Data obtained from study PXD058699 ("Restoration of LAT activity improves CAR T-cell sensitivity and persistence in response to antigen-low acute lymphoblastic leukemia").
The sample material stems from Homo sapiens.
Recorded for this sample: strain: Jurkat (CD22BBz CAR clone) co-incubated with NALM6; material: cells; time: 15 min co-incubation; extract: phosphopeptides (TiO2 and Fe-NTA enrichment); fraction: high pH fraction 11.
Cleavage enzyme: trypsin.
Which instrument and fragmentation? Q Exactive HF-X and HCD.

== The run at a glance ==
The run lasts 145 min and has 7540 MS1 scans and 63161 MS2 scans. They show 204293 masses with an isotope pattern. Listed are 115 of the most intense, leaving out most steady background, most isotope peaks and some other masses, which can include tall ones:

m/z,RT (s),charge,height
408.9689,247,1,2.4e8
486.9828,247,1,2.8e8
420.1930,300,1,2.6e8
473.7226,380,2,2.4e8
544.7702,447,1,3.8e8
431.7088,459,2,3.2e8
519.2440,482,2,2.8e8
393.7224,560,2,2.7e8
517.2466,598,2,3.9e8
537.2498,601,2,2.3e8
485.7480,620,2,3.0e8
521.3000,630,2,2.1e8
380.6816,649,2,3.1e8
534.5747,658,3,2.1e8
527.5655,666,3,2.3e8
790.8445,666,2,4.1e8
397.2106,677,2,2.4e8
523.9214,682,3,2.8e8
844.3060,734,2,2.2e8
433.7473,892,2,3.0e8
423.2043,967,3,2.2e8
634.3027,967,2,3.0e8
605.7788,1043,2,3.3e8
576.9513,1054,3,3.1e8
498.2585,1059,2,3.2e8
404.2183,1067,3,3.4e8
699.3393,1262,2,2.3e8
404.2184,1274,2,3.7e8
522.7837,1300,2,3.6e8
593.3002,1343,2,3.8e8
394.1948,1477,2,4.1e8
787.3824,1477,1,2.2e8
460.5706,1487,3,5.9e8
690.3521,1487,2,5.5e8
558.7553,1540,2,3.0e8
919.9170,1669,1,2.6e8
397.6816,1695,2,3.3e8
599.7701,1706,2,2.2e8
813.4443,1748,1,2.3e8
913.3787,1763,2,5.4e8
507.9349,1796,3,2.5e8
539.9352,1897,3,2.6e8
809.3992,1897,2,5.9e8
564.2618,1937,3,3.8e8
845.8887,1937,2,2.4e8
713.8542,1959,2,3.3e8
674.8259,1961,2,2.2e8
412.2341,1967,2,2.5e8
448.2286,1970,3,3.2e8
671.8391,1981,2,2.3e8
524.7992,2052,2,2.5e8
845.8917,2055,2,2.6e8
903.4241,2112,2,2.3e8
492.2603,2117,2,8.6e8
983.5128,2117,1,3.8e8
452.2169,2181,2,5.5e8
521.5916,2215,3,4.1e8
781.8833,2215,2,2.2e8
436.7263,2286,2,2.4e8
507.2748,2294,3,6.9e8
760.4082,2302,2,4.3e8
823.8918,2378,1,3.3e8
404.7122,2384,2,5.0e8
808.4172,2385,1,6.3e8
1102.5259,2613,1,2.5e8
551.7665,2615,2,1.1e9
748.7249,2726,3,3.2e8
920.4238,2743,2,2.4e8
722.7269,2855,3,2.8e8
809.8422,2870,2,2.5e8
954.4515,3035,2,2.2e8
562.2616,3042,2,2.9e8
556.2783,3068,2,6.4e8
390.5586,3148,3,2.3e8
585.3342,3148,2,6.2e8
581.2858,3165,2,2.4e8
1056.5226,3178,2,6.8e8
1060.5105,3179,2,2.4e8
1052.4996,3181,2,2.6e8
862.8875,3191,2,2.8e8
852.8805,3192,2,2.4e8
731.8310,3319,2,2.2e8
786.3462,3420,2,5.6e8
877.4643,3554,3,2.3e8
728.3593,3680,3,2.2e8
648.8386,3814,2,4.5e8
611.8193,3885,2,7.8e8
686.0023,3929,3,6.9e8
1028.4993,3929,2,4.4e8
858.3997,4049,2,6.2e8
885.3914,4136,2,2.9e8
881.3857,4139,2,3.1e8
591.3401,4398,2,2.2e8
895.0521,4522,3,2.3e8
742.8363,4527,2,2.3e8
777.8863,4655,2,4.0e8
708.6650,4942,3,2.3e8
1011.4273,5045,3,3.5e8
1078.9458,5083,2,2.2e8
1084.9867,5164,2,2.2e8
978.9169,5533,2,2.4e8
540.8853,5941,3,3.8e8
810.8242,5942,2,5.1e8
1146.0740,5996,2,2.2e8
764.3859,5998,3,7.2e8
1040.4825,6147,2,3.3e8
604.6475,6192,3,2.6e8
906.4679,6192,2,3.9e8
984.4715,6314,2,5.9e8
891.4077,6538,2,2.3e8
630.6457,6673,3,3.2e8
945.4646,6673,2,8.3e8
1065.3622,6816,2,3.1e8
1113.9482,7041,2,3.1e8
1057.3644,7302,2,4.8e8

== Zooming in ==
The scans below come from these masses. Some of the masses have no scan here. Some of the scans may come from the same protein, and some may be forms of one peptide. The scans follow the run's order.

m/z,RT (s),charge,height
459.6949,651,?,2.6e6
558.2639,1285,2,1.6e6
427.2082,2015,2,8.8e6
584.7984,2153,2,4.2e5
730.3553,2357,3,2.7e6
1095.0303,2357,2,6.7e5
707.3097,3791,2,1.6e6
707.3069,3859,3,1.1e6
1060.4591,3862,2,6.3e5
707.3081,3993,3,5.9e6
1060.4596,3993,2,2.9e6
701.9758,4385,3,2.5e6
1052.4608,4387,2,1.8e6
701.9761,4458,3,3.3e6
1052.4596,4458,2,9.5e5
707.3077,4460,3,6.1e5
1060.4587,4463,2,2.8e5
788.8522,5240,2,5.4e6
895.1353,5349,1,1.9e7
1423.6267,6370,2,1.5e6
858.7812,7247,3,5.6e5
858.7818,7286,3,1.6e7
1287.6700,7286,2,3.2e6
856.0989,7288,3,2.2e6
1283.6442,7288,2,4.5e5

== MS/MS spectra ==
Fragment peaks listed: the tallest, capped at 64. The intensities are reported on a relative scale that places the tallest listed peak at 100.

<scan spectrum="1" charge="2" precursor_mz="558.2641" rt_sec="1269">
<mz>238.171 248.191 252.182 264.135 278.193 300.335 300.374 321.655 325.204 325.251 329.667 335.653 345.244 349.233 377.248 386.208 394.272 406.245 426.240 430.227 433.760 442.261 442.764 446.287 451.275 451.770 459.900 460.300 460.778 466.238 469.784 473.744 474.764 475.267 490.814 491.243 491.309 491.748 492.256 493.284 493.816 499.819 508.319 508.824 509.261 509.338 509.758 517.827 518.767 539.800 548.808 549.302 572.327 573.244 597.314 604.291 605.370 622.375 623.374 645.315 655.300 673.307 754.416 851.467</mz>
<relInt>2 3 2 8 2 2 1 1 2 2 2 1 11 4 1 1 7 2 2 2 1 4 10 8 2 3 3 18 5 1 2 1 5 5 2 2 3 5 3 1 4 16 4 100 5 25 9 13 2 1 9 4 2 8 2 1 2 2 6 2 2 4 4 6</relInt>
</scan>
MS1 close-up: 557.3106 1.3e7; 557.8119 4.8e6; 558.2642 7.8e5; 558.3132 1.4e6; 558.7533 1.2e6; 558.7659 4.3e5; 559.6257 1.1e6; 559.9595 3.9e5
Annotation: 248.191 -> y2, 264.135 -> b3-H3PO4, 345.244 -> y3, 426.240 -> y8++, 474.764 -> y9++, 475.267 -> y9++ isotope, 673.307 -> b7-H3PO4, 754.416 -> y7, 851.467 -> y8
ID: S[+79.9663]PPNASHPPK[+4.0251] - medium

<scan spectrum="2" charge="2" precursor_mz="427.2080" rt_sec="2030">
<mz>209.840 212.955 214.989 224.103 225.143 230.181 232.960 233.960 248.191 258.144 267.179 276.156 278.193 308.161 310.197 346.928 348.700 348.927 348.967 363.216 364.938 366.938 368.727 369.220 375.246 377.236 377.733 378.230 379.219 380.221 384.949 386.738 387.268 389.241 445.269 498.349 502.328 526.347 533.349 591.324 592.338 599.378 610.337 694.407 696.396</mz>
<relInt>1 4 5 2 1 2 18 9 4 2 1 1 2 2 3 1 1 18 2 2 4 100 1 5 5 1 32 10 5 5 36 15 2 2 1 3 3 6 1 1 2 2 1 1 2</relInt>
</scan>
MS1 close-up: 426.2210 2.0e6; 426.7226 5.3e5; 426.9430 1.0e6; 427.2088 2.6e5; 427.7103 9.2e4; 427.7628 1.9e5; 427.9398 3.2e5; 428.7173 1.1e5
Annotation: 258.144 -> y2-H2O, 276.156 -> y2, 389.241 -> y3, 502.328 -> y4, 599.378 -> y5
ID: SS[+79.9663]PLIEK - medium; S[+79.9663]SPLIEK - very low

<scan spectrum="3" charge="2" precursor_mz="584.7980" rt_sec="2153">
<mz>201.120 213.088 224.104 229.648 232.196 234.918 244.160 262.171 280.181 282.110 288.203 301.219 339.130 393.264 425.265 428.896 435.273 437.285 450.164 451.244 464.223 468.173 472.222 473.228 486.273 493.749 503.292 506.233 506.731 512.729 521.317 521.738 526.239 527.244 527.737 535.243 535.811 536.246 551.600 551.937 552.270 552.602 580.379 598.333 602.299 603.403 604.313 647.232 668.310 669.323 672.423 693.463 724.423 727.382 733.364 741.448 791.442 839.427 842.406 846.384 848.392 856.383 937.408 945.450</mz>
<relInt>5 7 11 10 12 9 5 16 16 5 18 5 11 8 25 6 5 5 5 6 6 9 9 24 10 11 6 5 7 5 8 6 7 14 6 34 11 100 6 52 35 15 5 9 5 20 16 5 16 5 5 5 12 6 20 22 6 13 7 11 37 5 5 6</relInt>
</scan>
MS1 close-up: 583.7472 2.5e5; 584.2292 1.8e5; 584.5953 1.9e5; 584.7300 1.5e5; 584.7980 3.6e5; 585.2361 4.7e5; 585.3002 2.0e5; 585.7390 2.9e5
Annotation: 232.196 -> b2, 262.171 -> y2-H2O, 280.181 -> y2, 301.219 -> b3-H3PO4, 393.264 -> y3, 486.273 -> y8-H3PO4++, 535.811 -> p-H3PO4++, 603.403 -> y5, 672.423 -> y6-H3PO4, 791.442 -> b7-H3PO4, 839.427 -> y7-H3PO4, 937.408 -> y7
ID: VK[+4.0251]S[+79.9663]S[+79.9663]PLIEK[+4.0251] - high

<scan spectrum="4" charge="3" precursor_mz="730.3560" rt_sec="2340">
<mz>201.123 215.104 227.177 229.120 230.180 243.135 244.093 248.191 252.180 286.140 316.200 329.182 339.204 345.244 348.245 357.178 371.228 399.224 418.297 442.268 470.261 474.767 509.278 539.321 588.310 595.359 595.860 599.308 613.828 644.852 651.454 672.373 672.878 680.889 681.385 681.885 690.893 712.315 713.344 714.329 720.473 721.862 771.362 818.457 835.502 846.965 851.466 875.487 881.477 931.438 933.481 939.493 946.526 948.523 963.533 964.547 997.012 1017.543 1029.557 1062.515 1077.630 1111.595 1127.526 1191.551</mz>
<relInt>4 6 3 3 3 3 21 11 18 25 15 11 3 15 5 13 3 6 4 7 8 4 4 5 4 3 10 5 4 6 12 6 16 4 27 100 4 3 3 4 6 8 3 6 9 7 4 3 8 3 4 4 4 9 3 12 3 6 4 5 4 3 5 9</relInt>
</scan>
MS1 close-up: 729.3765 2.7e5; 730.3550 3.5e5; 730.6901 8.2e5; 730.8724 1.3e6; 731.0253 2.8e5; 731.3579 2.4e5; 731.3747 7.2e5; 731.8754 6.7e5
Annotation: 215.104 -> b2, 230.180 -> y2-H2O, 248.191 -> y2, 345.244 -> y3, 474.767 -> y9++, 509.278 -> y10-H3PO4++, 851.466 -> y8, 931.438 -> y17++, 948.523 -> y9, 1017.543 -> y10-H3PO4
ID: VDLGQNGEEK[+4.0251]S[+79.9663]PPNASHPPK[+4.0251] - fairly high

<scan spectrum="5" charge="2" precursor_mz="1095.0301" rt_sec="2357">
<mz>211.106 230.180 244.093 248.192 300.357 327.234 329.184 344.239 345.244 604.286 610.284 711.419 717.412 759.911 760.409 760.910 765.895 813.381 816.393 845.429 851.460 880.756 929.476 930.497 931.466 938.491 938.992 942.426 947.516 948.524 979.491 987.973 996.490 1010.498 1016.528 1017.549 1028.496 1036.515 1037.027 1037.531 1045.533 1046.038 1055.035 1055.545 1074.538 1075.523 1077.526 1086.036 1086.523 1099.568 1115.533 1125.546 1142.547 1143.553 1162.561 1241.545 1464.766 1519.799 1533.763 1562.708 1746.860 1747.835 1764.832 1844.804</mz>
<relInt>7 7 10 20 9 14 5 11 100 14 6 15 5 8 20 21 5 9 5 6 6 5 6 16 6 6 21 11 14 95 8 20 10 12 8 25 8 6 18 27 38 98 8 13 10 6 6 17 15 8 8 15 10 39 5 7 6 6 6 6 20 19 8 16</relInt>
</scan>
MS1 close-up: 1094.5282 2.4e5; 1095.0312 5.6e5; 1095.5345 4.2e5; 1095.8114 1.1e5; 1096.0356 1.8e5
Same neutral mass as scan 4, in a different charge state and at about the same time. Shared peaks include that scan's y2, y3, y8 and y9.
Annotation: 230.180 -> y2-H2O, 248.192 -> y2, 327.234 -> y3-H2O, 345.244 -> y3, 604.286 -> internal PPNASH, 610.284 -> b6-NH3, 813.381 -> b8, 851.460 -> y8, 930.497 -> y9-H2O, 938.992 -> y18-H3PO4++, 942.426 -> b9, 948.524 -> y9, 987.973 -> y18++, 996.490 -> y19-H3PO4++, 1017.549 -> y10-H3PO4, 1046.038 -> p-H3PO4++, 1074.538 -> b10, 1086.036 -> p-H2O++, 1086.523 -> p-NH3++, 1115.533 -> y10, 1143.553 -> b11-H3PO4, 1241.545 -> b11, 1464.766 -> y14-H3PO4, 1746.860 -> b17-H3PO4, 1844.804 -> b17
ID: VDLGQNGEEK[+4.0251]S[+79.9663]PPNASHPPK[+4.0251] - fairly high

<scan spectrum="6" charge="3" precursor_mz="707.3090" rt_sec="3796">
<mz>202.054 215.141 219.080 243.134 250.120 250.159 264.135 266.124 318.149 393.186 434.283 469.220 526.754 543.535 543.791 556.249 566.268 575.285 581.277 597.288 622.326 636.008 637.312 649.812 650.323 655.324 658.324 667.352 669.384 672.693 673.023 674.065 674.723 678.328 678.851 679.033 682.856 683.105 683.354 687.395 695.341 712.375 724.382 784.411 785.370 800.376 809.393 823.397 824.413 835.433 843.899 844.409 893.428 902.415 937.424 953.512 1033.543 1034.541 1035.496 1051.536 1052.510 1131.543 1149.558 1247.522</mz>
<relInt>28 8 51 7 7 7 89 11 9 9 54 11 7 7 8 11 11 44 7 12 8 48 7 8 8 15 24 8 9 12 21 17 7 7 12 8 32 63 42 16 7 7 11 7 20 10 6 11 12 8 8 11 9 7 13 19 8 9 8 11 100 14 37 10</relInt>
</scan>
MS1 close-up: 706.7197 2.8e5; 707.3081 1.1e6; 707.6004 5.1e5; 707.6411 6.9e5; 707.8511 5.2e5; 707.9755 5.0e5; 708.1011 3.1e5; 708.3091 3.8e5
Annotation: 219.080 -> b2, 318.149 -> b3, 393.186 -> y7++, 434.283 -> y4, 469.220 -> internal SPFH, 526.754 -> y10-H3PO4++, 687.395 -> y7-H3PO4, 785.370 -> y7, 809.393 -> b8-CH4SO, 1247.522 -> y11
ID: AM[+15.9949]VSPFHSPPST[+79.9663]PSS[+79.9663]PGVR[+6.0201] - very low; AM[+15.9949]VSPFHSPPS[+79.9663]TPSS[+79.9663]PGVR[+6.0201] - very low; AM[+15.9949]VSPFHS[+79.9663]PPSTPSS[+79.9663]PGVR[+6.0201] - very low; AM[+15.9949]VSPFHSPPST[+79.9663]PS[+79.9663]SPGVR[+6.0201] - very low

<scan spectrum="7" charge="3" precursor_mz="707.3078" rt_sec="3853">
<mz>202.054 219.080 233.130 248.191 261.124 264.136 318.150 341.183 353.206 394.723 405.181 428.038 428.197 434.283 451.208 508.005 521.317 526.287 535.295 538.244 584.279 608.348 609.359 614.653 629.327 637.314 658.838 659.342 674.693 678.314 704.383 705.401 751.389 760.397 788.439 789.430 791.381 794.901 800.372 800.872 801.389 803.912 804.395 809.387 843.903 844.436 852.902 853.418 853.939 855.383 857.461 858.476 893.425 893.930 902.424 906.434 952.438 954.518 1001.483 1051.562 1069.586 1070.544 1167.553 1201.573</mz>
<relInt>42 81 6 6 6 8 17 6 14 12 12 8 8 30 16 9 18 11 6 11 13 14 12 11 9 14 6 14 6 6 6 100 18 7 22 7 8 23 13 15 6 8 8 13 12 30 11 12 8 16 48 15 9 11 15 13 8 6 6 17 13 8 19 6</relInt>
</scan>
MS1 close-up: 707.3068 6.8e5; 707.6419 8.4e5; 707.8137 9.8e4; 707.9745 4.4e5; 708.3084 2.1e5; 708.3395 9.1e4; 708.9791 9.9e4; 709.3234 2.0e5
Annotation: 219.080 -> b2, 318.150 -> b3, 341.183 -> b4-CH4SO, 353.206 -> y7++, 394.723 -> y8-H3PO4++, 405.181 -> b4, 428.197 -> b8-H3PO4++, 434.283 -> y4, 521.317 -> y5, 535.295 -> y11-H3PO4++, 584.279 -> y11++, 608.348 -> y6, 705.401 -> y7, 788.439 -> y8-H3PO4, 809.387 -> y15-H3PO4++, 852.902 -> y16-H3PO4++, 855.383 -> b8-H3PO4, 952.438 -> b9-H3PO4, 1069.586 -> y11-H3PO4, 1167.553 -> y11
ID: AM[+15.9949]VSPFHS[+79.9663]PPST[+79.9663]PSSPGVR[+6.0201] - fairly high

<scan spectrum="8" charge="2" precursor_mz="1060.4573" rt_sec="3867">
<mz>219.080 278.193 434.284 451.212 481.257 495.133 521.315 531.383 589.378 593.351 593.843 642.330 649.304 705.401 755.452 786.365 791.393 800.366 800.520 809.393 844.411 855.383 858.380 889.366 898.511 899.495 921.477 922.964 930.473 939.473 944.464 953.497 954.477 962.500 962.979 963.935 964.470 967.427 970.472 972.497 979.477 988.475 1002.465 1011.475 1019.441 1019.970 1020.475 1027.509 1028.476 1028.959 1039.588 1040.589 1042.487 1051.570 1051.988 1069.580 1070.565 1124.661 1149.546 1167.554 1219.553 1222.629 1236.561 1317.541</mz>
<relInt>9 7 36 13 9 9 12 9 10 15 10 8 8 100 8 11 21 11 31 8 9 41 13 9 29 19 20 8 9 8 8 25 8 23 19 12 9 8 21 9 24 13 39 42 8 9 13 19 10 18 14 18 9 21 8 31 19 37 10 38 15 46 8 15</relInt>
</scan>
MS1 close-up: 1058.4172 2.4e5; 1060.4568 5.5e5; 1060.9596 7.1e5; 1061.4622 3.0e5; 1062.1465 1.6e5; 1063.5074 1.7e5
The same neutral mass as scan 7, in a different charge state and at about the same time. The peaks in common include scan 7's b2, y4, y5, y7 and y11.
Annotation: 219.080 -> b2, 434.284 -> y4, 521.315 -> y5, 649.304 -> b6, 705.401 -> y7, 786.365 -> b7, 855.383 -> b8-H3PO4, 858.380 -> y15++, 889.366 -> b8-CH4SO, 1011.475 -> p-H3PO4++, 1069.580 -> y11-H3PO4, 1149.546 -> y11-H2O, 1167.554 -> y11, 1317.541 -> b12-H3PO4
ID: AM[+15.9949]VSPFHS[+79.9663]PPST[+79.9663]PSSPGVR[+6.0201] - medium; AM[+15.9949]VSPFHS[+79.9663]PPS[+79.9663]TPSSPGVR[+6.0201] - very low

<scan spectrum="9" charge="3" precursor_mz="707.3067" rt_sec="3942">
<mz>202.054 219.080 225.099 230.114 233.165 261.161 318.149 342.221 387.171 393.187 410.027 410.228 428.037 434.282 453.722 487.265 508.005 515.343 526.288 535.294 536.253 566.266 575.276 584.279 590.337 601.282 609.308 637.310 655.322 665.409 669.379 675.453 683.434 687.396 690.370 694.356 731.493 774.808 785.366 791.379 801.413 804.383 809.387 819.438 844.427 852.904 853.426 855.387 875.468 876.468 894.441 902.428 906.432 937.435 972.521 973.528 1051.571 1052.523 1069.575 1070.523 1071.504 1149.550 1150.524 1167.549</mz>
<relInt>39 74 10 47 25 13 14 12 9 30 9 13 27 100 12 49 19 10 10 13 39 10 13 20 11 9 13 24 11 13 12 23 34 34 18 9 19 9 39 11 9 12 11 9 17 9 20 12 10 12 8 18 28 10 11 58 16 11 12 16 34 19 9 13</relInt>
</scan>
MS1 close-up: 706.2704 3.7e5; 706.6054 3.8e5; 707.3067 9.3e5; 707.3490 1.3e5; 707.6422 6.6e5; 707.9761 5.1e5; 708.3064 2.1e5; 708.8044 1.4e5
The same precursor as scan 7. A modification may sit on another residue here, which would move the fragments between the two sites. Recurring here: scan 7's b2, b3, y4, y11 and y11++.
Annotation: 219.080 -> b2, 318.149 -> b3, 387.171 -> b4-H2O, 393.187 -> y7++, 434.282 -> y4, 535.294 -> y11-H3PO4++, 575.276 -> y11-H2O++, 584.279 -> y11++, 590.337 -> y6-H3PO4, 601.282 -> y5, 687.396 -> y7-H3PO4, 785.366 -> y7, 809.387 -> y15-H3PO4++, 852.904 -> y16-H3PO4++, 855.387 -> b8-H3PO4, 875.468 -> y9-H3PO4, 902.428 -> y17-H3PO4++, 972.521 -> y10-H3PO4, 1069.575 -> y11-H3PO4, 1149.550 -> y11-H2O, 1150.524 -> y11-NH3, 1167.549 -> y11
ID: AM[+15.9949]VSPFHS[+79.9663]PPSTPSS[+79.9663]PGVR[+6.0201] - medium; AM[+15.9949]VS[+79.9663]PFHSPPSTPSS[+79.9663]PGVR[+6.0201] - very low

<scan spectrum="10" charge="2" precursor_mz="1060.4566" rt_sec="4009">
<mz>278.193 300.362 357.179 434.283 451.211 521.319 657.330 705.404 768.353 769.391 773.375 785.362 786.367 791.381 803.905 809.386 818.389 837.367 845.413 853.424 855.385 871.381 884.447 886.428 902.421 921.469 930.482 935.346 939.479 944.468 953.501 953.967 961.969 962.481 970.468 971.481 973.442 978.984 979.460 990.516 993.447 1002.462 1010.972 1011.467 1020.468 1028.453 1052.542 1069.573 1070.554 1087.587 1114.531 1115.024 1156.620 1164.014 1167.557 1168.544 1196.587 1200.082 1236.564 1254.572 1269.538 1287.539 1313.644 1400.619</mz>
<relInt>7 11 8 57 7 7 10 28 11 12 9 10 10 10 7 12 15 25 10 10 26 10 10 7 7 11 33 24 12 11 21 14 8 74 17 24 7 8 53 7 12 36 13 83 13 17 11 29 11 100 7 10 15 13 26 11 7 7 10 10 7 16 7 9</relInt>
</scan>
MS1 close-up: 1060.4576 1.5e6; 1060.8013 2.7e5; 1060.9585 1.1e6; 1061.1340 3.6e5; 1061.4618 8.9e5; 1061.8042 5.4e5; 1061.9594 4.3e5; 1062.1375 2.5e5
Annotation: 434.283 -> y4, 521.319 -> y5, 705.404 -> y7, 768.353 -> b7-H3PO4, 769.391 -> y15-H3PO4++, 809.386 -> y15-H2O++, 818.389 -> y15++, 902.421 -> y17-H3PO4++, 935.346 -> b8-H3PO4, 990.516 -> y10, 1011.467 -> p-H3PO4++, 1028.453 -> p-CH4SO++, 1069.573 -> y11-H2O, 1070.554 -> y11-NH3, 1087.587 -> y11, 1156.620 -> y12-H3PO4, 1236.564 -> y12-H2O, 1254.572 -> y12
ID: AM[+15.9949]VS[+79.9663]PFHS[+79.9663]PPSTPSSPGVR[+6.0201] - very low; AM[+15.9949]VS[+79.9663]PFHSPPST[+79.9663]PSSPGVR[+6.0201] - very low; AM[+15.9949]VS[+79.9663]PFHSPPS[+79.9663]TPSSPGVR[+6.0201] - very low; AM[+15.9949]VSPFHS[+79.9663]PPST[+79.9663]PSSPGVR[+6.0201] - very low

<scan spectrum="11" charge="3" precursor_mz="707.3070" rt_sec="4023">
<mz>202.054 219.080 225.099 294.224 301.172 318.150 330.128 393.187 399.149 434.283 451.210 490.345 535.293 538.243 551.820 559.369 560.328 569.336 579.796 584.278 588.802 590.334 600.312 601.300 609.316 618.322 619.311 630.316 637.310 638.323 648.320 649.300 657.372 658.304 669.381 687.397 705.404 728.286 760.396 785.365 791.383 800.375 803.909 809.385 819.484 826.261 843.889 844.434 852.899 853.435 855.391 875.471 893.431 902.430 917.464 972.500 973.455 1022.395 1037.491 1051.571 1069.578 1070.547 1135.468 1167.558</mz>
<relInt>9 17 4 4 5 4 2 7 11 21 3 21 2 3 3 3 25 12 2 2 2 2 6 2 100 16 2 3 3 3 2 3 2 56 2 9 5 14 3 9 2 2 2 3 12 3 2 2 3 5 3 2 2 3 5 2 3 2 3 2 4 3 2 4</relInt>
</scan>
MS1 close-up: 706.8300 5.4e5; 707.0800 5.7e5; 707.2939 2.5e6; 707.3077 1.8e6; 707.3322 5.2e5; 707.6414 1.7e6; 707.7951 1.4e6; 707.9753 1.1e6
The same precursor as scan 7, but 3 min later. A modification may sit on another residue here, which would move the fragments between the two sites. The peaks in common include that scan's b2, b3, y4, y11 and y11++.
Annotation: 219.080 -> b2, 318.150 -> b3, 393.187 -> y7++, 434.283 -> y4, 535.293 -> y11-H3PO4++, 584.278 -> y11++, 590.334 -> y6-H3PO4, 649.300 -> b6, 687.397 -> y7-H3PO4, 785.365 -> y7, 809.385 -> y15-H3PO4++, 852.899 -> y16-H3PO4++, 855.391 -> b8-H3PO4, 875.471 -> y9-H3PO4, 902.430 -> y17-H3PO4++, 973.455 -> y9, 1069.578 -> y11-H3PO4, 1167.558 -> y11
ID: AM[+15.9949]VSPFHS[+79.9663]PPSTPSS[+79.9663]PGVR[+6.0201] - medium; AM[+15.9949]VSPFHS[+79.9663]PPSTPS[+79.9663]SPGVR[+6.0201] - very low; AM[+15.9949]VS[+79.9663]PFHSPPSTPSS[+79.9663]PGVR[+6.0201] - very low

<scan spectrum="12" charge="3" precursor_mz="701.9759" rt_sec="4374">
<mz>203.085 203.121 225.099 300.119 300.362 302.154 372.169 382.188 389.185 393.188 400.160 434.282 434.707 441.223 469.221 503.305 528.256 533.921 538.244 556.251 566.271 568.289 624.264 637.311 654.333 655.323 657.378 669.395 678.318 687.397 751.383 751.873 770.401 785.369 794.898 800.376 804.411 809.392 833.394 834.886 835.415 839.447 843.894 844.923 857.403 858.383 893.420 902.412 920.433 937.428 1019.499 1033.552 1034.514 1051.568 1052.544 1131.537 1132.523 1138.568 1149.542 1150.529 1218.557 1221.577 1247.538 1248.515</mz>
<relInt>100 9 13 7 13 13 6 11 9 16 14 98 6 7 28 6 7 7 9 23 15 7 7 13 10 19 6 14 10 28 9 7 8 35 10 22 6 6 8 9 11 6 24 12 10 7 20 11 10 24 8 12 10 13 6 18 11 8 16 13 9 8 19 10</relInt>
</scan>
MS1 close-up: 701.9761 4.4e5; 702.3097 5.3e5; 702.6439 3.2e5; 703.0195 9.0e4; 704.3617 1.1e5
Compared with scan 7, the neutral mass is about 16.00 Da lighter. The peaks in common include that scan's y4. Moved by the same mass: scan 7's b2 to 203.085, b3 to 302.154, b4 to 389.185.
Annotation: 203.085 -> b2, 225.099 -> internal HS, 302.154 -> b3, 372.169 -> internal FHS, 382.188 -> internal PFH, 389.185 -> b4, 393.188 -> y7++, 434.282 -> y4, 434.707 -> y8-H3PO4++, 469.221 -> internal SPFH, 503.305 -> y5-H3PO4, 566.271 -> internal PFHSP, 624.264 -> y11++, 687.397 -> y7-H3PO4, 785.369 -> y7, 809.392 -> y15-H3PO4++, 857.403 -> b8, 858.383 -> y15++, 1149.542 -> y11-H3PO4, 1221.577 -> b12-H3PO4
ID: AMVSPFHSPPST[+79.9663]PSS[+79.9663]PGVR[+6.0201] - medium; AMVSPFHSPPS[+79.9663]TPSS[+79.9663]PGVR[+6.0201] - very low

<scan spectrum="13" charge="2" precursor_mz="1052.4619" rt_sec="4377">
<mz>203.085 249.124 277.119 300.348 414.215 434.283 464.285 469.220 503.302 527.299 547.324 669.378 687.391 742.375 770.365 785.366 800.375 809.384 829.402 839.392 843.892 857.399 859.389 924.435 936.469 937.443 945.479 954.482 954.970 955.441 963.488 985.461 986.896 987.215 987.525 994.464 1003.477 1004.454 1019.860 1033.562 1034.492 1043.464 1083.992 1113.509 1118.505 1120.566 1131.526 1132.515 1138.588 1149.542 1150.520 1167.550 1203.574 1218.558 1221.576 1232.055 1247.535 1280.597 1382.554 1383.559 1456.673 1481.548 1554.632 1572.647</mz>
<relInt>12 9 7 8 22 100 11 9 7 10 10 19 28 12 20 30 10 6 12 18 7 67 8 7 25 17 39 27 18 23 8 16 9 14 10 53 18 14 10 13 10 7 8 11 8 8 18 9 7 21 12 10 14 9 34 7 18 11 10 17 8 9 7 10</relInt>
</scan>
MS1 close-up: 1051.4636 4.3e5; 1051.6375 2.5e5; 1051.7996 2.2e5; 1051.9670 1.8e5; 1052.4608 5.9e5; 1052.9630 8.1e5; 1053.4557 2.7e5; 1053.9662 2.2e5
Annotation: 203.085 -> b2, 434.283 -> y4, 469.220 -> internal SPFH, 503.302 -> y5-H3PO4, 687.391 -> y7-H3PO4, 742.375 -> a7, 770.365 -> b7, 785.366 -> y7, 809.384 -> y15-H3PO4++, 829.402 -> a8, 839.392 -> b8-H2O, 857.399 -> b8, 955.441 -> y9-H3PO4, 1003.477 -> p-H3PO4++, 1149.542 -> y11-H3PO4, 1221.576 -> b12-H3PO4, 1572.647 -> b15-H3PO4
ID: AMVSPFHSPPST[+79.9663]PSS[+79.9663]PGVR[+6.0201] - medium; AMVSPFHSPPS[+79.9663]TPSS[+79.9663]PGVR[+6.0201] - very low

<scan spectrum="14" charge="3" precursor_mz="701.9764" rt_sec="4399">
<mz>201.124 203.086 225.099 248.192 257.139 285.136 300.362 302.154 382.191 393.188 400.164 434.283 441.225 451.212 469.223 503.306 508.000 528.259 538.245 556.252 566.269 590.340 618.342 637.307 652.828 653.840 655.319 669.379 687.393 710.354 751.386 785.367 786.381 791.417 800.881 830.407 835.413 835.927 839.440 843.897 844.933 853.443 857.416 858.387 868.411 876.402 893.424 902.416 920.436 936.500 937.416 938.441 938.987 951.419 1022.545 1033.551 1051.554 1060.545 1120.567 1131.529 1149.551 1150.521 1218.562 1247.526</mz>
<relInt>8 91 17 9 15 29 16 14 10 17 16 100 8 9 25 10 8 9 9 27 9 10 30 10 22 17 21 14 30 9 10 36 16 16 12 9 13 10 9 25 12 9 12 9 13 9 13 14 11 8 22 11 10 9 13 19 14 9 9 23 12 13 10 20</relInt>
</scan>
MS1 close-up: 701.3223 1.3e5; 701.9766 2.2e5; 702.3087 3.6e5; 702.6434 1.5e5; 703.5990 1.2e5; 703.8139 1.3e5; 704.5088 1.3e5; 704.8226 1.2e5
Annotation: 203.086 -> b2, 302.154 -> b3, 382.191 -> internal PFH, 393.188 -> y7++, 434.283 -> y4, 469.223 -> internal SPFH, 503.306 -> y5-H3PO4, 590.340 -> y6-H3PO4, 687.393 -> y7-H3PO4, 785.367 -> y7, 868.411 -> y8-H2O, 951.419 -> y17++, 1149.551 -> y11-H2O, 1150.521 -> y11-NH3
ID: AMVSPFHS[+79.9663]PPSTPSS[+79.9663]PGVR[+6.0201] - very low; AMVSPFHSPPST[+79.9663]PSS[+79.9663]PGVR[+6.0201] - very low; AMVS[+79.9663]PFHSPPSTPSS[+79.9663]PGVR[+6.0201] - very low; AMVSPFHSPPS[+79.9663]TPSS[+79.9663]PGVR[+6.0201] - very low

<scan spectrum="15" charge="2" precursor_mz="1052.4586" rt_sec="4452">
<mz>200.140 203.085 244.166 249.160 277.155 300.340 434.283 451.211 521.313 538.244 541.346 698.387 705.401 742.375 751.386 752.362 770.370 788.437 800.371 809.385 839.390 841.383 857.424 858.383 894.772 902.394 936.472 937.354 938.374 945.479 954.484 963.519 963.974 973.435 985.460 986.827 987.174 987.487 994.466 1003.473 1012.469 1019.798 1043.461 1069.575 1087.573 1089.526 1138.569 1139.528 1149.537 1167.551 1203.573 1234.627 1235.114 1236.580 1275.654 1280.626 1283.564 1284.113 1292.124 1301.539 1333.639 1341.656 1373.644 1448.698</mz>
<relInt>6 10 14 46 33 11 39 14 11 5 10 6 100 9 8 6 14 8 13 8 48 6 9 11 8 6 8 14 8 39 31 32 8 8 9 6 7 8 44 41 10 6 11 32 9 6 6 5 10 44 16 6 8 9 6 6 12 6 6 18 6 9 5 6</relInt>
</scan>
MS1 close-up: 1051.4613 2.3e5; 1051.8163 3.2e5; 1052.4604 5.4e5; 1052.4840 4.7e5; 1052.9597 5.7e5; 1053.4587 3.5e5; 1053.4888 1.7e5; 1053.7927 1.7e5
Relative to scan 7, this peptide measures about 16.00 Da lighter. Recurring here: that scan's y4, y5, y7 and y11. Shifted by that mass: scan 7's b2 to 203.085.
Annotation: 203.085 -> b2, 434.283 -> y4, 521.313 -> y5, 705.401 -> y7, 742.375 -> a7, 752.362 -> b7-H2O, 770.370 -> b7, 788.437 -> y8-H3PO4, 809.385 -> y15-H3PO4++, 839.390 -> b8-H3PO4, 937.354 -> b8, 973.435 -> y9, 1003.473 -> p-H3PO4++, 1043.461 -> p-H2O++, 1069.575 -> y11-H3PO4, 1149.537 -> y11-H2O, 1167.551 -> y11, 1236.580 -> y12-H3PO4, 1301.539 -> b12-H3PO4, 1373.644 -> y13-H3PO4
ID: AMVSPFHS[+79.9663]PPST[+79.9663]PSSPGVR[+6.0201] - fairly high; AMVSPFHS[+79.9663]PPS[+79.9663]TPSSPGVR[+6.0201] - very low

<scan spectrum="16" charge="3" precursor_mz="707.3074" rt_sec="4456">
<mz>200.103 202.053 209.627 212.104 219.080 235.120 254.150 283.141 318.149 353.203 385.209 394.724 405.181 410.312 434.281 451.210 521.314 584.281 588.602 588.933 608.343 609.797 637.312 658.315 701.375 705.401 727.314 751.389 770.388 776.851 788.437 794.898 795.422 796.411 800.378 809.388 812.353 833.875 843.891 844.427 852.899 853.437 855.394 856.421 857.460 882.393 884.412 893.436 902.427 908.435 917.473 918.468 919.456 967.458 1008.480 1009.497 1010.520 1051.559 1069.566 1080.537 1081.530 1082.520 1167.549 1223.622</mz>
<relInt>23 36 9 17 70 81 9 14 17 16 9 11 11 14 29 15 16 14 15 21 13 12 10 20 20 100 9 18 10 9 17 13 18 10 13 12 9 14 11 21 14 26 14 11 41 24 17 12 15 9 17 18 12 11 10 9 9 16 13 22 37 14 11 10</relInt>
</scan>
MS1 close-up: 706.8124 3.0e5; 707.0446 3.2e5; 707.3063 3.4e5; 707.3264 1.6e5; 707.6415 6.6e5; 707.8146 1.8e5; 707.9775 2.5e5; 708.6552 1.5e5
The same precursor as scan 7, but 10 min later. Recurring here: scan 7's b4, y4, y5, y6, y7, y7++, y11 and y11++.
Annotation: 219.080 -> b2, 254.150 -> b3-CH4SO, 318.149 -> b3, 353.203 -> y7++, 394.724 -> y8-H3PO4++, 405.181 -> b4, 434.281 -> y4, 521.314 -> y5, 584.281 -> y11++, 608.343 -> y6, 705.401 -> y7, 788.437 -> y8-H3PO4, 852.899 -> y16-H3PO4++, 902.427 -> y17-H3PO4++, 1069.566 -> y11-H3PO4, 1167.549 -> y11
ID: AM[+15.9949]VSPFHS[+79.9663]PPST[+79.9663]PSSPGVR[+6.0201] - fairly high

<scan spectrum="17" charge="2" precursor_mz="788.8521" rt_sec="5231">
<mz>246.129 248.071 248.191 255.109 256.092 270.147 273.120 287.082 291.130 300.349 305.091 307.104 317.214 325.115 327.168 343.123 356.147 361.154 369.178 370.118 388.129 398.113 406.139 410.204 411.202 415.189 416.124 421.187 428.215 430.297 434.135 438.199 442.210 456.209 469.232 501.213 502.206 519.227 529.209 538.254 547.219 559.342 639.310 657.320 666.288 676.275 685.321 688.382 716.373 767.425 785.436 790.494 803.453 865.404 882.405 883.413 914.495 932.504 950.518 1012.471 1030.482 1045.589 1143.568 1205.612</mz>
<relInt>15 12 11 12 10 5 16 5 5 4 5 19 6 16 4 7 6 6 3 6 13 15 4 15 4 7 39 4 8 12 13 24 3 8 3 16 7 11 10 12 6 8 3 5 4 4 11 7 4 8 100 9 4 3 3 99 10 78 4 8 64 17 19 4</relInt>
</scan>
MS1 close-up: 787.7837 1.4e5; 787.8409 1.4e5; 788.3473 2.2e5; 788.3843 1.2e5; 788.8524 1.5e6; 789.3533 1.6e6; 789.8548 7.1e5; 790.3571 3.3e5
Annotation: 248.071 -> internal SC[+57.0215], 248.191 -> y2, 256.092 -> b3-H2O, 287.082 -> internal GSC[+57.0215]-H2O, 305.091 -> internal GSC[+57.0215], 317.214 -> y3-H3PO4, 356.147 -> internal PEE, 361.154 -> internal SC[+57.0215]I, 406.139 -> a4, 415.189 -> y3, 416.124 -> b4-H2O, 430.297 -> y4-H3PO4, 434.135 -> b4, 442.210 -> y7++, 469.232 -> internal PEEL, 519.227 -> a5, 529.209 -> b5-H2O, 547.219 -> b5, 559.342 -> y5-H3PO4, 639.310 -> y5-H2O, 657.320 -> y5, 676.275 -> b6-H2O, 688.382 -> y6-H3PO4, 785.436 -> y7-H3PO4, 865.404 -> y7-H2O, 883.413 -> y7, 932.504 -> y8-H3PO4, 1012.471 -> y8-H2O, 1030.482 -> y8, 1045.589 -> y9-H3PO4, 1143.568 -> y9, 1205.612 -> y10-H3PO4
ID: EGSC[+57.0215]IFPEELS[+79.9663]PK[+4.0251] - high

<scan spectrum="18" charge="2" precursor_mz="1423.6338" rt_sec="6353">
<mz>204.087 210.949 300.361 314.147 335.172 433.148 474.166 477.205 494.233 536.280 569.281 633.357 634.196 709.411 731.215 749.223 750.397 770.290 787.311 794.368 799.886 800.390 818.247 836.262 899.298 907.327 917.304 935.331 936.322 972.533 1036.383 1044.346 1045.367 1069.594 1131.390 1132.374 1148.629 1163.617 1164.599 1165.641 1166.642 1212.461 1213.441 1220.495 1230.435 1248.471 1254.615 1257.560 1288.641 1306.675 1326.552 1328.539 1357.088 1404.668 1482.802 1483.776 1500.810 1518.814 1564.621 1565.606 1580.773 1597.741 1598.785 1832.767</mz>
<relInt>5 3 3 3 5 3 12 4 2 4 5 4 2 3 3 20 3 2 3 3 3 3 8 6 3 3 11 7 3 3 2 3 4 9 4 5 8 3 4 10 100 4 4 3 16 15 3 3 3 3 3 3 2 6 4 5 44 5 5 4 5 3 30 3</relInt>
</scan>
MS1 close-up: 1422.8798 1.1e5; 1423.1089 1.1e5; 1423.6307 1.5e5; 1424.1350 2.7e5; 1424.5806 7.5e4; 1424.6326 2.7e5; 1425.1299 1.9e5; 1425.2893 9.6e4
Annotation: 314.147 -> b3, 433.148 -> internal PPGT[+79.9663], 474.166 -> internal PTC[+57.0215]D, 494.233 -> b5-H2O, 633.357 -> y5, 634.196 -> internal PTC[+57.0215]DC[+57.0215], 749.223 -> internal PTC[+57.0215]DC[+57.0215]D, 770.290 -> b7-NH3, 787.311 -> b7, 799.886 -> y14++, 800.390 -> y14++ isotope, 972.533 -> y8, 1044.346 -> b9-H2O, 1069.594 -> y9, 1131.390 -> b10-H2O, 1132.374 -> b10-NH3, 1148.629 -> y10-H2O, 1166.642 -> y10, 1230.435 -> b11-H2O, 1248.471 -> b11, 1306.675 -> y12-H3PO4, 1404.668 -> y12, 1500.810 -> y14-H3PO4, 1580.773 -> y14-H2O, 1598.785 -> y14
ID: QGQPTC[+57.0215]DC[+57.0215]DSVPPGT[+79.9663]PPPIESFTFK[+4.0251] - fairly high

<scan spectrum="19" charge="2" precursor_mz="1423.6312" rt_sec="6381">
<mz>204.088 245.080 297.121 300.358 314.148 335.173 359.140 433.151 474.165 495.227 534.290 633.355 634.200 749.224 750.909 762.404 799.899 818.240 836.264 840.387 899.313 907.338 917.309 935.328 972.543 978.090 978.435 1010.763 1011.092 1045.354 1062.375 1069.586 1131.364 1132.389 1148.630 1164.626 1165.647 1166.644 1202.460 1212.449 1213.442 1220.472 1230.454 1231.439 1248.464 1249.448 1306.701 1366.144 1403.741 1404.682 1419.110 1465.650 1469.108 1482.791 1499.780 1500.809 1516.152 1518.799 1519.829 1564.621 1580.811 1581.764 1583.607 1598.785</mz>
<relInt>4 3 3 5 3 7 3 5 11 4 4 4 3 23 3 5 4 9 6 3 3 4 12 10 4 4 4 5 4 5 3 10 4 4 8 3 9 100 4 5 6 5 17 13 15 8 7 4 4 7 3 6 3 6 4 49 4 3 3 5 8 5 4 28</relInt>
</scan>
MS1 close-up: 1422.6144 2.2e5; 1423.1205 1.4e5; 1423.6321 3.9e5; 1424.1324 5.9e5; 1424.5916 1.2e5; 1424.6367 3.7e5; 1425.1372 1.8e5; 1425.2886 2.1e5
The same precursor as scan 18 and at about the same time. The peaks in common include that scan's b11, y5, y8, y9, y10, y12, y14 and y14++.
Annotation: 297.121 -> b3-NH3, 314.148 -> b3, 359.140 -> internal PTC[+57.0215], 433.151 -> internal PPGT[+79.9663], 474.165 -> internal PTC[+57.0215]D, 495.227 -> b5-NH3, 633.355 -> y5, 634.200 -> internal PTC[+57.0215]DC[+57.0215], 749.224 -> internal PTC[+57.0215]DC[+57.0215]D, 750.909 -> y14-H3PO4++, 762.404 -> y6, 799.899 -> y14++, 972.543 -> y8, 1045.354 -> b9-NH3, 1062.375 -> b9, 1069.586 -> y9, 1131.364 -> b10-H2O, 1132.389 -> b10-NH3, 1148.630 -> y10-H2O, 1166.644 -> y10, 1220.472 -> a11, 1230.454 -> b11-H2O, 1231.439 -> b11-NH3, 1248.464 -> b11, 1306.701 -> y12-H3PO4, 1403.741 -> y13-H3PO4, 1404.682 -> y12, 1500.809 -> y14-H3PO4, 1581.764 -> y14-NH3, 1598.785 -> y14
ID: QGQPTC[+57.0215]DC[+57.0215]DSVPPGT[+79.9663]PPPIESFTFK[+4.0251] - fairly high

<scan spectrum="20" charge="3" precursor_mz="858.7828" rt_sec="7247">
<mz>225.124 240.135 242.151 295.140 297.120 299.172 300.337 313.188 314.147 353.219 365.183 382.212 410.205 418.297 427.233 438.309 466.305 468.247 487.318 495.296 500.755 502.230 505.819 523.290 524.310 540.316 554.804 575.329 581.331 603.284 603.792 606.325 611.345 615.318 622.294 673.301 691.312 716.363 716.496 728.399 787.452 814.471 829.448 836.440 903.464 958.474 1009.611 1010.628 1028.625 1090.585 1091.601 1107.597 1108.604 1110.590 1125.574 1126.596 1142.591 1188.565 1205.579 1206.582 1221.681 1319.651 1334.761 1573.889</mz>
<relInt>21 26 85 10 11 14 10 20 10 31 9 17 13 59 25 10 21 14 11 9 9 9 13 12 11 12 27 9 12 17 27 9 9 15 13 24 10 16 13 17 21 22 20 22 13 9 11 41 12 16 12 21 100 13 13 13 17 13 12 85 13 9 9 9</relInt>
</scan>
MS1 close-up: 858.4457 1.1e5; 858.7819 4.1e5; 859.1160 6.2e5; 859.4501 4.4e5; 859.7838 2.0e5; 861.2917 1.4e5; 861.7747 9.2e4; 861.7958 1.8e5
Annotation: 225.124 -> b2-NH3, 240.135 -> internal PAA, 242.151 -> b2, 299.172 -> internal ANL, 313.188 -> b3, 314.147 -> internal QAN, 353.219 -> internal PAAL, 410.205 -> b4-NH3, 418.297 -> y4, 427.233 -> b4, 466.305 -> internal PAALL, 487.318 -> y5-H3PO4, 523.290 -> b5-NH3, 540.316 -> b5, 554.804 -> y11-H3PO4++, 603.792 -> y11++, 611.345 -> y12-H3PO4++, 622.294 -> internal PGAS[+79.9663]PK[+4.0251], 716.496 -> y7-H3PO4, 787.452 -> y16-H3PO4++, 814.471 -> y7, 836.440 -> y16++, 903.464 -> b8, 1108.604 -> y11-H3PO4, 1125.574 -> b11-NH3, 1142.591 -> b11, 1188.565 -> y11-H2O, 1206.582 -> y11, 1221.681 -> y12-H3PO4, 1334.761 -> y13-H3PO4, 1573.889 -> y16-H3PO4
ID: LQANLTFDPAALLPGAS[+79.9663]PK[+4.0251]S[+79.9663]PGLK[+4.0251] - fairly high

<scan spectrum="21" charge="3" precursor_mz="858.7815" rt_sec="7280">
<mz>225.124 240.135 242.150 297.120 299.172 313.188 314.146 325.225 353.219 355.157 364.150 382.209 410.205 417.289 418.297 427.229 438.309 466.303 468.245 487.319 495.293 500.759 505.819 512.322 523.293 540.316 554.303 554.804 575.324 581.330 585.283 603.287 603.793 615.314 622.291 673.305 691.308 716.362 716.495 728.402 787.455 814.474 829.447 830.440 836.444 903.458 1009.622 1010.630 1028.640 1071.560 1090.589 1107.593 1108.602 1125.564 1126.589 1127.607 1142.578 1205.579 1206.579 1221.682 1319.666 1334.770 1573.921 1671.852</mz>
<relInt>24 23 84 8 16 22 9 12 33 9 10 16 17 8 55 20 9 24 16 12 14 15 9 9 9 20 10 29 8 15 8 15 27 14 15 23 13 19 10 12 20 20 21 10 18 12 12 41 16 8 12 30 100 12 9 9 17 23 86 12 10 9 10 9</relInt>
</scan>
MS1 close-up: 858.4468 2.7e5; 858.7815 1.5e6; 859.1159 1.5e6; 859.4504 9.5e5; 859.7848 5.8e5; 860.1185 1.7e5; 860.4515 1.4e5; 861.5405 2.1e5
The same precursor as scan 20. Shared peaks include that scan's b5, b8, b11, y4, y7, y11, y11++ and y16++.
Annotation: 225.124 -> b2-NH3, 240.135 -> internal PAA, 242.150 -> b2, 299.172 -> internal ANL, 313.188 -> b3, 314.146 -> internal QAN, 353.219 -> internal PAAL, 364.150 -> internal TFD, 410.205 -> b4-NH3, 418.297 -> y4, 427.229 -> b4, 466.303 -> internal PAALL, 487.319 -> y5-H3PO4, 512.322 -> a5, 523.293 -> b5-NH3, 540.316 -> b5, 554.804 -> y11-H3PO4++, 603.793 -> y11++, 622.291 -> internal PGAS[+79.9663]PK[+4.0251], 716.495 -> y7-H3PO4, 787.455 -> y16-H3PO4++, 814.474 -> y7, 836.444 -> y16++, 903.458 -> b8, 1071.560 -> b10, 1108.602 -> y11-H3PO4, 1125.564 -> b11-NH3, 1142.578 -> b11, 1206.579 -> y11, 1221.682 -> y12-H3PO4, 1319.666 -> y12, 1334.770 -> y13-H3PO4, 1573.921 -> y16-H3PO4, 1671.852 -> y16
ID: LQANLTFDPAALLPGAS[+79.9663]PK[+4.0251]S[+79.9663]PGLK[+4.0251] - high

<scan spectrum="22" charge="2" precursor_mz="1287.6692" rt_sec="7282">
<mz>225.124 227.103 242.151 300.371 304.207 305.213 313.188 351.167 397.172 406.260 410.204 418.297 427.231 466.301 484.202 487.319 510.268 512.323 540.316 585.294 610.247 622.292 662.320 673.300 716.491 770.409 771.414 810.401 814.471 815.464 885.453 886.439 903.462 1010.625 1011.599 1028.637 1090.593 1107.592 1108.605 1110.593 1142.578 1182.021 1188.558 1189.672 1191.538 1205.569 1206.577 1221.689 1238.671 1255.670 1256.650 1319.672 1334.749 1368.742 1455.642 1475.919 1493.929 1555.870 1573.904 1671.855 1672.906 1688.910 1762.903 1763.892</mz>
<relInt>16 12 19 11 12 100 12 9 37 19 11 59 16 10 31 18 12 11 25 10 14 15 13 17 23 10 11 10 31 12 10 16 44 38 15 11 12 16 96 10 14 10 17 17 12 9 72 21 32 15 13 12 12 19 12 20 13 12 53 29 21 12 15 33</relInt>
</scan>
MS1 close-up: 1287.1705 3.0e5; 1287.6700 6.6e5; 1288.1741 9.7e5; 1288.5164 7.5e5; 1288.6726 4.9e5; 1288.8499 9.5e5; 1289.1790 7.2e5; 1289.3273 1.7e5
Same neutral mass as scan 21, at another charge and at about the same time. Shared peaks include scan 21's b5, b8, b11, y4, y7, y11, y12 and y16.
Annotation: 225.124 -> b2-NH3, 242.151 -> b2, 313.188 -> b3, 410.204 -> b4-NH3, 418.297 -> y4, 427.231 -> b4, 466.301 -> internal PAALL, 487.319 -> y5-H3PO4, 512.323 -> a5, 540.316 -> b5, 585.294 -> y5, 622.292 -> internal PGAS[+79.9663]PK[+4.0251], 716.491 -> y7-H3PO4, 770.409 -> b7-H2O, 771.414 -> b7-NH3, 814.471 -> y7, 885.453 -> b8-H2O, 886.439 -> b8-NH3, 903.462 -> b8, 1108.605 -> y11-H3PO4, 1142.578 -> b11, 1188.558 -> y11-H2O, 1206.577 -> y11, 1221.689 -> y12-H3PO4, 1238.671 -> p-H3PO4++, 1255.670 -> b12, 1319.672 -> y12, 1368.742 -> b13, 1573.904 -> y16-H3PO4, 1671.855 -> y16, 1688.910 -> y17-H3PO4
ID: LQANLTFDPAALLPGAS[+79.9663]PK[+4.0251]S[+79.9663]PGLK[+4.0251] - high

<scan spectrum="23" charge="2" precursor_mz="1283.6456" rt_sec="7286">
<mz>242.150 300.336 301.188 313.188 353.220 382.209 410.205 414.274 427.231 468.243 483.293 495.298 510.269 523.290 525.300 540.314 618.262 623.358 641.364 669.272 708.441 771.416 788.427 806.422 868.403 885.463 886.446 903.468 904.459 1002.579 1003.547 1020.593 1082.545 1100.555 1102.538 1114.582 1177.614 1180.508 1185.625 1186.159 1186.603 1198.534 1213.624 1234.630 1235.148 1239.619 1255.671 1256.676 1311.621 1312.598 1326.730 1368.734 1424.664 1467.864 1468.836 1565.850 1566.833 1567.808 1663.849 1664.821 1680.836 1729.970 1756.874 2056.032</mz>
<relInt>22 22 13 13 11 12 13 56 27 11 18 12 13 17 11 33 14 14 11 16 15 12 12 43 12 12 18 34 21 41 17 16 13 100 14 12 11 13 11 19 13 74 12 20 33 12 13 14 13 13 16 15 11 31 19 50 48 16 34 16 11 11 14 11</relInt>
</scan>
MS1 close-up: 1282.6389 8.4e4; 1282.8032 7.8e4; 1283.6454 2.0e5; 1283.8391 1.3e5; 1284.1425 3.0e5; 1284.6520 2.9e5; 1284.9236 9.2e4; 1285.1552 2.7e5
Against scan 21, the neutral mass is about 8.05 Da lighter. Shared peaks include that scan's b2, b3, b4, b5 and b8. Moved by the same mass: that scan's y7 to 806.422, y11 to 1198.534, y12 to 1311.621.
Annotation: 242.150 -> b2, 313.188 -> b3, 353.220 -> internal PAAL, 410.205 -> b4-NH3, 414.274 -> y4, 427.231 -> b4, 483.293 -> y5-H3PO4, 523.290 -> b5-NH3, 540.314 -> b5, 623.358 -> b6-H2O, 641.364 -> b6, 708.441 -> y7-H3PO4, 771.416 -> b7-NH3, 788.427 -> b7, 806.422 -> y7, 885.463 -> b8-H2O, 886.446 -> b8-NH3, 903.468 -> b8, 1100.555 -> y11-H3PO4, 1180.508 -> y11-H2O, 1198.534 -> y11, 1213.624 -> y12-H3PO4, 1255.671 -> b12, 1256.676 -> b12 isotope, 1311.621 -> y12, 1326.730 -> y13-H3PO4, 1368.734 -> b13, 1565.850 -> y16-H3PO4, 1663.849 -> y16
ID: LQANLTFDPAALLPGAS[+79.9663]PKS[+79.9663]PGLK - high

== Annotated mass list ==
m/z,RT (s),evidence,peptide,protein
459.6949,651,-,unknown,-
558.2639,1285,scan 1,S[+79.9663]PPNASHPPK[+4.0251] (uncertain),"RCSD1, if the peptide is right"
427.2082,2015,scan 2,SS[+79.9663]PLIEK (site uncertain),RCSD1 (or a close relative)
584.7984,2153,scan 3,VK[+4.0251]S[+79.9663]S[+79.9663]PLIEK[+4.0251],RCSD1
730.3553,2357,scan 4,VDLGQNGEEK[+4.0251]S[+79.9663]PPNASHPPK[+4.0251],RCSD1
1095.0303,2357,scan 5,VDLGQNGEEK[+4.0251]S[+79.9663]PPNASHPPK[+4.0251],RCSD1
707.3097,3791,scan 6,AM[+15.9949]VSPFHSPPST[+79.9663]PSS[+79.9663]PGVR[+6.0201] (only a guess),"RCSD1, if the peptide is right"
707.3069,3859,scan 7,AM[+15.9949]VSPFHS[+79.9663]PPST[+79.9663]PSSPGVR[+6.0201],RCSD1
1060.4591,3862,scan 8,AM[+15.9949]VSPFHS[+79.9663]PPST[+79.9663]PSSPGVR[+6.0201] (site uncertain),RCSD1
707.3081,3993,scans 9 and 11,AM[+15.9949]VSPFHS[+79.9663]PPSTPSS[+79.9663]PGVR[+6.0201] (site uncertain),RCSD1
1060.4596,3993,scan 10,AM[+15.9949]VS[+79.9663]PFHS[+79.9663]PPSTPSSPGVR[+6.0201] (only a guess),"RCSD1, if the peptide is right"
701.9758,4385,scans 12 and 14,AMVSPFHSPPST[+79.9663]PSS[+79.9663]PGVR[+6.0201] (uncertain),"RCSD1, if the peptide is right"
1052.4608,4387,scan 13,AMVSPFHSPPST[+79.9663]PSS[+79.9663]PGVR[+6.0201] (site uncertain),RCSD1
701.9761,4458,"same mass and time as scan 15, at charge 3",AMVSPFHS[+79.9663]PPST[+79.9663]PSSPGVR[+6.0201] (site uncertain),RCSD1
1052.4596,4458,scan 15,AMVSPFHS[+79.9663]PPST[+79.9663]PSSPGVR[+6.0201] (site uncertain),RCSD1
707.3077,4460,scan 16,AM[+15.9949]VSPFHS[+79.9663]PPST[+79.9663]PSSPGVR[+6.0201],RCSD1
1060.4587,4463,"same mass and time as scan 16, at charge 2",AM[+15.9949]VSPFHS[+79.9663]PPST[+79.9663]PSSPGVR[+6.0201],RCSD1
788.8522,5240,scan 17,EGSC[+57.0215]IFPEELS[+79.9663]PK[+4.0251],PALB2
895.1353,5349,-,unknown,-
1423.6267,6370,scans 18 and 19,QGQPTC[+57.0215]DC[+57.0215]DSVPPGT[+79.9663]PPPIESFTFK[+4.0251],PALB2
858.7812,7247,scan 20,LQANLTFDPAALLPGAS[+79.9663]PK[+4.0251]S[+79.9663]PGLK[+4.0251],RCSD1
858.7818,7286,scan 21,LQANLTFDPAALLPGAS[+79.9663]PK[+4.0251]S[+79.9663]PGLK[+4.0251],RCSD1
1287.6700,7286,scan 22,LQANLTFDPAALLPGAS[+79.9663]PK[+4.0251]S[+79.9663]PGLK[+4.0251],RCSD1
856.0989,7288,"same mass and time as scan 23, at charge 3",LQANLTFDPAALLPGAS[+79.9663]PKS[+79.9663]PGLK,RCSD1
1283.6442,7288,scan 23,LQANLTFDPAALLPGAS[+79.9663]PKS[+79.9663]PGLK,RCSD1

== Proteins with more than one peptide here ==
- Scans 2, 3, 4, 5, 7, 8, 9, 11, 13, 15, 16, 20, 21, 22 and 23: 5 peptides of CapZ-interacting protein (RCSD1, Q6JBY9). These scans cover residues 58-77 and 80-131 of its 416 residues. 1 of the peptides could also come from a close relative. Scans 1, 6, 10, 12 and 14 may belong here too.
- Scans 17, 18 and 19: 2 peptides of Partner and localizer of BRCA2 (PALB2, Q86YC2). These scans cover residues 650-662 and 795-819 of its 1186 residues.